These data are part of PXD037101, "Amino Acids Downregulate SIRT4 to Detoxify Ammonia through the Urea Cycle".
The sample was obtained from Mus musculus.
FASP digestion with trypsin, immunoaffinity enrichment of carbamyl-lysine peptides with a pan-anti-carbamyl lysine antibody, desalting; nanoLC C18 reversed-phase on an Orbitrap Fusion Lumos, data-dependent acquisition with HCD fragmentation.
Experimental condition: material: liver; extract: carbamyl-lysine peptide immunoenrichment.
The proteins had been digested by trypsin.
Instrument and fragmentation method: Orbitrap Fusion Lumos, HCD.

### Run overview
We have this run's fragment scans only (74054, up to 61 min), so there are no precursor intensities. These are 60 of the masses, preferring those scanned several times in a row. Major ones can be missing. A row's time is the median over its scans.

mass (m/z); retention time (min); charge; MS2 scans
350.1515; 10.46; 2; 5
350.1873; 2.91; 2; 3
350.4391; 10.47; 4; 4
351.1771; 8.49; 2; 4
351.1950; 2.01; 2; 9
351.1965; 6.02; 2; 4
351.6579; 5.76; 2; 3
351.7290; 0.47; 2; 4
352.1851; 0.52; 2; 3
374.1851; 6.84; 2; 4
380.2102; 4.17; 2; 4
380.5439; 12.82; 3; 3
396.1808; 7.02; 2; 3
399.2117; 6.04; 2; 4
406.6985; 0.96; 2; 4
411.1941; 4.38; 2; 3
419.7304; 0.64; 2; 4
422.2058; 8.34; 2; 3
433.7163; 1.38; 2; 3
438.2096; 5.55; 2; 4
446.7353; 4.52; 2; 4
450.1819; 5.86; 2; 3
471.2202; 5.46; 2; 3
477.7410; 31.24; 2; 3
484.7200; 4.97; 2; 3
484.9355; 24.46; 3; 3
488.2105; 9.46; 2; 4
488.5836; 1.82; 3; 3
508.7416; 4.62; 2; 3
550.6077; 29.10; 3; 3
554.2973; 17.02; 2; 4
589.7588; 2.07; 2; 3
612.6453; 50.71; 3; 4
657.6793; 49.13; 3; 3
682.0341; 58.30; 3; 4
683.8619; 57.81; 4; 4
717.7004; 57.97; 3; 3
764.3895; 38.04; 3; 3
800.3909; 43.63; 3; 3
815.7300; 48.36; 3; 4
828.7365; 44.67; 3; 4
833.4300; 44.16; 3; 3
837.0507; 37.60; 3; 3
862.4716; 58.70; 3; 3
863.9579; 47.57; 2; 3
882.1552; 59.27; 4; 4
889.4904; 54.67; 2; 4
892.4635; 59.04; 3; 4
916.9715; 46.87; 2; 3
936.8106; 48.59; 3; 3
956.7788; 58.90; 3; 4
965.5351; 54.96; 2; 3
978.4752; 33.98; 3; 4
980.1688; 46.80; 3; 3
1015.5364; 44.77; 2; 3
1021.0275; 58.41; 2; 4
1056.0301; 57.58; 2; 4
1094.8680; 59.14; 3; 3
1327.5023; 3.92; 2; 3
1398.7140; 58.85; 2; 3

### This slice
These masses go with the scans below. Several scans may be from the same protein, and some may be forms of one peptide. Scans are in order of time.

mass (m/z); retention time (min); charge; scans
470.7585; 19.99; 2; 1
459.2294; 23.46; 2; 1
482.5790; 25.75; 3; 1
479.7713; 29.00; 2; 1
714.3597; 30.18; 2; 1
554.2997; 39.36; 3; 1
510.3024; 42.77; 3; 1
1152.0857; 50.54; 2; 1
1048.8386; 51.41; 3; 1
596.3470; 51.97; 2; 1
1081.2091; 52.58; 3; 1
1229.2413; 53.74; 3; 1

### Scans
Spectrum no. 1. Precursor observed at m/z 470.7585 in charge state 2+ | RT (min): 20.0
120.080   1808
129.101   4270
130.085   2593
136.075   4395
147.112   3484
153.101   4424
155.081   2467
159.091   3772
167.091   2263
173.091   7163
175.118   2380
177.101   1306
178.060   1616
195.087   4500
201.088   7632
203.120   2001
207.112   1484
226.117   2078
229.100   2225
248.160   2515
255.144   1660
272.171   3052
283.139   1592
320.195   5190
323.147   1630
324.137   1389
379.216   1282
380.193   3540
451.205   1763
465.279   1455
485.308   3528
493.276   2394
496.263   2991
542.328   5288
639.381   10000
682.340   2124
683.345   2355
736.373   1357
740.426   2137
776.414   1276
ID: AETPGPQIK
ID confidence: 99%
From: Nuclear migration protein nudC (Nudc, O35685)
Annotation:
y1 147.11
y4 485.31
y5 542.33
y6 639.38
y6++ 320.20
y7 740.43
b2 201.09
y1-H2O 129.10
y1-NH3 130.09
a2 173.09
int(GPQ) 283.14
int(PGPQ) 380.19
int(PGPQI) 493.28

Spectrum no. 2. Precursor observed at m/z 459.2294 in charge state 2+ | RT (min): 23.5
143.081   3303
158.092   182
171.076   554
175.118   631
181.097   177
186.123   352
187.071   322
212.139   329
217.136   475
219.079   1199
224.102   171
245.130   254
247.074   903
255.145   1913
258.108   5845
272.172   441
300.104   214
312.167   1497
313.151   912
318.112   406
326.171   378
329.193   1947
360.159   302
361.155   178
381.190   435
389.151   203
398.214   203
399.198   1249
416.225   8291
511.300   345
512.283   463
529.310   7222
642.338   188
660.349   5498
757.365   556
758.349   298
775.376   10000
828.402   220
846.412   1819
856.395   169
ID: AADMLSGPR
ID confidence: 99%
From: Delta-1-pyrroline-5-carboxylate dehydrogenase, mitochondrial (Aldh4a1, Q8CHT0)
Annotation:
y1 175.12
y2 272.17
y3 329.19
y4 416.23
y5 529.31
y6 660.35
y7 775.38
y8 846.41
b2 143.08
b3 258.11
b4 389.15
y1-NH3 158.09
y2-NH3 255.15
y3-NH3 312.17
y4-H2O 398.21
y4-NH3 399.20
y5-H2O 511.30
y5-NH3 512.28
y6-H2O 642.34
y7-H2O 757.37
y7-NH3 758.35
y8-H2O 828.40
a4 361.16
int(AD) 187.07
int(ML-CO) 217.14
int(DM-CO) 219.08
int(ML) 245.13
int(DM) 247.07
int(ADM) 318.11
int(DML) 360.16

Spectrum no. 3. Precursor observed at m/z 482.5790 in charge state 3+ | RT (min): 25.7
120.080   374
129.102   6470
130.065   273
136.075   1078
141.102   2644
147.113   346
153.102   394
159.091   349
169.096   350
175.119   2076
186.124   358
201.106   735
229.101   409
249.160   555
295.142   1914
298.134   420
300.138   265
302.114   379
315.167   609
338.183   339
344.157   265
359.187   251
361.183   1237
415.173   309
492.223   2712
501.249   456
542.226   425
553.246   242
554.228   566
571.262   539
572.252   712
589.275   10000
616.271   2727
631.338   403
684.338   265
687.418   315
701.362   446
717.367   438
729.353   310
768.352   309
ID: K(cam)EWDLKPMADR
ID confidence: 60%
Runners-up: (cam)-KEWDLKPMADR [15%]
From: Delta-1-pyrroline-5-carboxylate dehydrogenase, mitochondrial (Aldh4a1, Q8CHT0), if the peptide is right
Annotation (best match):
y1 175.12
y3 361.18
y4 492.22
y5 589.28
y5++ 295.14
y6 717.37
y6++ 359.19
b2 315.17
b3 501.25
b4 616.27
b5 729.35
y3-NH3 344.16
y5-H2O 571.26
y5-NH3 572.25
b2-NH3 298.13
a5 701.36
int(PM-CO) 201.11
int(PM) 229.10
int(PMA) 300.14
int(WD) 302.11
Imm-W 159.09

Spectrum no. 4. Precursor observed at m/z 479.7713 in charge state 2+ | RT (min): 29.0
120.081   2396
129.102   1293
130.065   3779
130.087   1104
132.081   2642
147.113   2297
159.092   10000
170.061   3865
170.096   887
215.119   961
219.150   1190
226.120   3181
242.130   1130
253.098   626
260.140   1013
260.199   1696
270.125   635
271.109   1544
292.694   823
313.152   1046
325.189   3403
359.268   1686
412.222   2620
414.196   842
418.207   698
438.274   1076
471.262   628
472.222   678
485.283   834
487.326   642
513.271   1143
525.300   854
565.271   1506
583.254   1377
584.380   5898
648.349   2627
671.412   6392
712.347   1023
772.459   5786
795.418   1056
ID: WTSPQVIK
ID confidence: 99%
From: Delta-1-pyrroline-5-carboxylate dehydrogenase, mitochondrial (Aldh4a1, Q8CHT0)
Annotation:
y1 147.11
y2 260.20
y3 359.27
y4 487.33
y5 584.38
y5++ 292.69
y6 671.41
y7 772.46
b4 472.22
y1-H2O 129.10
y1-NH3 130.09
b2-H2O 270.13
b5-NH3 583.25
a2 260.14
p-NH3++ 471.26
int(PQ) 226.12
int(SPQ) 313.15
int(PQV) 325.19
int(SPQV) 412.22
int(PQVI) 438.27
Imm-W 159.09

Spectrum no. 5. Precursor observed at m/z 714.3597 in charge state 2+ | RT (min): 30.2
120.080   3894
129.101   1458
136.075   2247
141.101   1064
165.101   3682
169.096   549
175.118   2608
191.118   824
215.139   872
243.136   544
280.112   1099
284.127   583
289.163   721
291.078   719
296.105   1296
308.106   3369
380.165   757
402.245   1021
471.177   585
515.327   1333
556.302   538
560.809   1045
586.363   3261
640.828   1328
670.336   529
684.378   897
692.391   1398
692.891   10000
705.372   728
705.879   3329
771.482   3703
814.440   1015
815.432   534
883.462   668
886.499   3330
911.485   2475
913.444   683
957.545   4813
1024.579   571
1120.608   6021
ID: FC(cam)YADK(cam)ALLNR
ID confidence: 75%
From: Delta-1-pyrroline-5-carboxylate dehydrogenase, mitochondrial (Aldh4a1, Q8CHT0), if the peptide is right
Annotation:
y1 175.12
y2 289.16
y3 402.25
y4 515.33
y5 586.36
y6 771.48
y7 886.50
y8 957.55
y9 1120.61
y9++ 560.81
y10++ 640.83
b2 308.11
a2 280.11
Imm-F 120.08
Imm-Y 136.08

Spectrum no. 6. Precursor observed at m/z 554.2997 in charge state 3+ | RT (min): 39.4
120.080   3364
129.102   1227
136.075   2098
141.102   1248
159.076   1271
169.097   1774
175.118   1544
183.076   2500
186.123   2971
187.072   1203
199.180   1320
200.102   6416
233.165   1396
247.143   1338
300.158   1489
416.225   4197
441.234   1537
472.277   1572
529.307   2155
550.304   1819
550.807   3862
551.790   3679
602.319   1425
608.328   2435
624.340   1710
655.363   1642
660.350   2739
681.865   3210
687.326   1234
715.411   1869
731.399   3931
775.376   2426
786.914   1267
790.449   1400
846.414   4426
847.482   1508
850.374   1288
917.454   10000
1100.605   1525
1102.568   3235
Relative to scan 2, the neutral mass is about 743.43 Da heavier. Recurring here: scan 2's y1, y4, y5, y6, y7 and y8.
ID: AQVFLK(cam)AADMLSGPR
ID confidence: 90%
From: Delta-1-pyrroline-5-carboxylate dehydrogenase, mitochondrial (Aldh4a1, Q8CHT0)
Annotation:
y1 175.12
y4 416.23
y5 529.31
y6 660.35
y7 775.38
y8 846.41
y9 917.45
y10 1102.57
y10++ 551.79
y11++ 608.33
y12++ 681.87
y13++ 731.40
b2 200.10
y14-NH3++ 786.91
b2-NH3 183.08
int(AD-CO) 159.08
int(AD) 187.07
int(VF) 247.14
Imm-F 120.08

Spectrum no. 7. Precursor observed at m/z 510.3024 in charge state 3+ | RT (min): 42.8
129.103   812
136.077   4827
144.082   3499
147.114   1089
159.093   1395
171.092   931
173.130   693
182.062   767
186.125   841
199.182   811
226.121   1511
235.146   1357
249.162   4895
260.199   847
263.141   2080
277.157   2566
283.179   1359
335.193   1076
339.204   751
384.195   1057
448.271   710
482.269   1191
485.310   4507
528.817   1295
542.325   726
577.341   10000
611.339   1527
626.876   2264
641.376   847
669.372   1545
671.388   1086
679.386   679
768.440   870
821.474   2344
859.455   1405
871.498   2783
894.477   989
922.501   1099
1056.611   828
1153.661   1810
ID: LYVPK(cam)SLWPQIK
ID confidence: 90%
From: Delta-1-pyrroline-5-carboxylate dehydrogenase, mitochondrial (Aldh4a1, Q8CHT0)
Annotation:
y1 147.11
y2 260.20
y4 485.31
y5 671.39
y7 871.50
y8 1056.61
y8++ 528.82
y9 1153.66
y9++ 577.34
y10++ 626.88
b2 277.16
y1-H2O 129.10
b5-NH3 641.38
a2 249.16
int(PQ) 226.12
int(YV-CO) 235.15
int(YV) 263.14
int(PK(cam)) 283.18
int(PQI) 339.20
int(PK(cam)SLW) 669.37
Imm-Y 136.08
Imm-W 159.09

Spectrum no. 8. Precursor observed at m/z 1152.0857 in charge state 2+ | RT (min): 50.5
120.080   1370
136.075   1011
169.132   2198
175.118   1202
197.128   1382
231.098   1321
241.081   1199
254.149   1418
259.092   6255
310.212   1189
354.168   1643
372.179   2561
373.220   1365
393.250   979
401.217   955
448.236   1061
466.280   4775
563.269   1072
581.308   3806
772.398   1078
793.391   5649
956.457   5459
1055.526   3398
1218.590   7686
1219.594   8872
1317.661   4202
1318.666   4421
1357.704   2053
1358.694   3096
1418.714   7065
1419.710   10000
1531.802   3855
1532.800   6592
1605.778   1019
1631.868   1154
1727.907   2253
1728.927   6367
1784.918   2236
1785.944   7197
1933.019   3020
ID: EEIFGPVLTVYVYPDDKYR
ID confidence: 99%
From: Delta-1-pyrroline-5-carboxylate dehydrogenase, mitochondrial (Aldh4a1, Q8CHT0)
Annotation:
y1 175.12
y3 466.28
y4 581.31
y6 793.39
y7 956.46
y8 1055.53
y9 1218.59
y10 1317.66
y11 1418.71
y12 1531.80
y14 1727.91
y15 1784.92
b2 259.09
b3 372.18
b7 772.40
b2-H2O 241.08
b3-H2O 354.17
a2 231.10
Imm-F 120.08
Imm-Y 136.08
y9 M+1 1219.59
y10 M+1 1318.67
y11 M+1 1419.71
y12 M+1 1532.80

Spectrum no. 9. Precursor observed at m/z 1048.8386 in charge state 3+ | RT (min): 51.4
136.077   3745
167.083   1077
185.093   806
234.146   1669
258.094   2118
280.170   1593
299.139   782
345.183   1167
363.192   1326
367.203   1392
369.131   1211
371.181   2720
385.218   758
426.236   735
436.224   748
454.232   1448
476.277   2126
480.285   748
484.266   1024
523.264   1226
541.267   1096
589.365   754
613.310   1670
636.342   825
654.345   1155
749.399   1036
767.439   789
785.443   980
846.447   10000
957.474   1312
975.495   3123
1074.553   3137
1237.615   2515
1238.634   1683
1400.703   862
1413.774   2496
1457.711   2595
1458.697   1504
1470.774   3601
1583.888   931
ID: SSPSLSILAGGQC(cam)NESVGYYVEPC(cam)IIESK
ID confidence: 90%
From: Delta-1-pyrroline-5-carboxylate dehydrogenase, mitochondrial (Aldh4a1, Q8CHT0)
Annotation:
y2 234.15
y3 363.19
y4 476.28
y5 589.37
y6 749.40
y7 846.45
y8 975.50
y9 1074.55
y10 1237.62
y11 1400.70
y12 1457.71
b8 785.44
y3-H2O 345.18
y8-H2O 957.47
b5-H2O 454.23
b6-H2O 541.27
b7-H2O 654.35
b8-H2O 767.44
int(SP-H2O) 167.08
int(SP) 185.09
int(PC(cam)) 258.09
int(PC(cam)I) 371.18
int(PC(cam)II) 484.27
int(PC(cam)IIE) 613.31
Imm-Y 136.08

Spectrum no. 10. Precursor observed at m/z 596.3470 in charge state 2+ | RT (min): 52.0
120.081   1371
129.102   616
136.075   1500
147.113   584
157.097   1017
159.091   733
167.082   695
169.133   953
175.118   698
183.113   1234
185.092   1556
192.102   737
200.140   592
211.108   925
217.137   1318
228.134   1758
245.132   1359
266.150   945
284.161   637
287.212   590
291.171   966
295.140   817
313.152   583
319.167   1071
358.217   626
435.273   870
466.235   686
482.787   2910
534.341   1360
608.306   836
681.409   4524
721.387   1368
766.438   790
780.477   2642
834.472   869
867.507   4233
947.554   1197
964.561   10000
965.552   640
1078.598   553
ID: LMLILAFNEK
ID confidence: 99%
From: Bax inhibitor 1 (Tmbim6, Q9D2C7)
Annotation:
y1 147.11
y5 608.31
y6 721.39
y7 834.47
y8 947.55
y9 1078.60
b2 245.13
b3 358.22
y1-H2O 129.10
a2 217.14
Imm-F 120.08

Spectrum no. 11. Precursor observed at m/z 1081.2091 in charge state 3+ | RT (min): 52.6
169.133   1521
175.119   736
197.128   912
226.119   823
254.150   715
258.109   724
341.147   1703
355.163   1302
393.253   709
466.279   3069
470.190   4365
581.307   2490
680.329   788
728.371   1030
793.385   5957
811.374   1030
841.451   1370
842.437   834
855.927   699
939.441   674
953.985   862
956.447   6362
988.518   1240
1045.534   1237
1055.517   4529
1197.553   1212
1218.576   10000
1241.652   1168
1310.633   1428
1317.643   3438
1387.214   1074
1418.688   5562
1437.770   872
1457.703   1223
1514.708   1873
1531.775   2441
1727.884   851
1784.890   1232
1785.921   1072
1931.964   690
Compared with scan 8, the neutral mass is about 938.45 Da heavier. Recurring here: that scan's y7, y8, y9, y10, y11, y12, y14 and y15. Shifted by that mass: that scan's b2 to 1197.55 (b10 here), b3 to 1310.63 (b11 here).
ID: DPQEPIMKEEIFGPVLTVYVYPDDKYR
ID confidence: 99%
From: Delta-1-pyrroline-5-carboxylate dehydrogenase, mitochondrial (Aldh4a1, Q8CHT0)
Annotation:
y1 175.12
y3 466.28
y4 581.31
y6 793.39
y7 956.45
y8 1055.52
y9 1218.58
y10 1317.64
y11 1418.69
y12 1531.78
y14 1727.88
y15 1784.89
y16 1931.96
b3 341.15
b4 470.19
b6 680.33
b7 811.37
b10 1197.55
b11 1310.63
b12 1457.70
b13 1514.71
b15++ 855.93
b17-H2O++ 953.99
int(PV-CO) 169.13
int(PV) 197.13
int(PQ) 226.12
int(GPV) 254.15
int(QE) 258.11
int(PQE) 355.16

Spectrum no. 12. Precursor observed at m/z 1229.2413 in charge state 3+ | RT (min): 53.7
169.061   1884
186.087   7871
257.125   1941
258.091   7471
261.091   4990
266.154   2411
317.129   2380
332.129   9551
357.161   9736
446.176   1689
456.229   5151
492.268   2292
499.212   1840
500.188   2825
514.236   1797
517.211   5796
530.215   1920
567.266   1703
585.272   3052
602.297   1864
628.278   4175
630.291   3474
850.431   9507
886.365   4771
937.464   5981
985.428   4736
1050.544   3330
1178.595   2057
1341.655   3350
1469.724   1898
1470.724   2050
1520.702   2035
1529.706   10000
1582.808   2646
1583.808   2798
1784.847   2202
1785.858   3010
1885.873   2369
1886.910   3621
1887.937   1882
ID: GQMEAIPC(cam)VVGDEEVWTSDIQYQLSPFNHAHK
ID confidence: 90%
From: Delta-1-pyrroline-5-carboxylate dehydrogenase, mitochondrial (Aldh4a1, Q8CHT0)
Annotation:
y4 492.27
y7 850.43
y8 937.46
y9 1050.54
y10 1178.60
y11 1341.66
y12 1469.72
y13 1582.81
y15 1784.85
b2 186.09
b3 317.13
b4 446.18
b5 517.21
b6 630.29
b2-NH3 169.06
b5-NH3 500.19
a6 602.30
int(MEA) 332.13
int(PC(cam)V) 357.16
int(PC(cam)VV) 456.23
int(PFNHA) 567.27
int(PC(cam)VVGD) 628.28
y12 M+1 1470.72
y13 M+1 1583.81
y15 M+1 1785.86

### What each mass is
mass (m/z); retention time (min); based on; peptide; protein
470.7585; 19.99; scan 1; AETPGPQIK; Nudc
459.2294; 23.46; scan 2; AADMLSGPR; Aldh4a1
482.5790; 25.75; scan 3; K(cam)EWDLKPMADR (uncertain); Aldh4a1, if the peptide is right
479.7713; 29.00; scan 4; WTSPQVIK; Aldh4a1
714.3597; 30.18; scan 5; FC(cam)YADK(cam)ALLNR (uncertain); Aldh4a1, if the peptide is right
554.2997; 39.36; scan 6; AQVFLK(cam)AADMLSGPR; Aldh4a1
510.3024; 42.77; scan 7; LYVPK(cam)SLWPQIK; Aldh4a1
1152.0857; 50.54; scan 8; EEIFGPVLTVYVYPDDKYR; Aldh4a1
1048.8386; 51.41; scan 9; SSPSLSILAGGQC(cam)NESVGYYVEPC(cam)IIESK; Aldh4a1
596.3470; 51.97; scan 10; LMLILAFNEK; Tmbim6
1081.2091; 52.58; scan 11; DPQEPIMKEEIFGPVLTVYVYPDDKYR; Aldh4a1
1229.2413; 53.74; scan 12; GQMEAIPC(cam)VVGDEEVWTSDIQYQLSPFNHAHK; Aldh4a1

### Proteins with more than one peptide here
- Scans 2, 4, 6, 7, 8, 9, 11 and 12: 8 peptides of Delta-1-pyrroline-5-carboxylate dehydrogenase, mitochondrial (Aldh4a1, Q8CHT0). These scans cover residues 58-89, 124-138, 353-364, 408-463 and 540-547 of its 562 residues. Scans 3 and 5 may belong here too.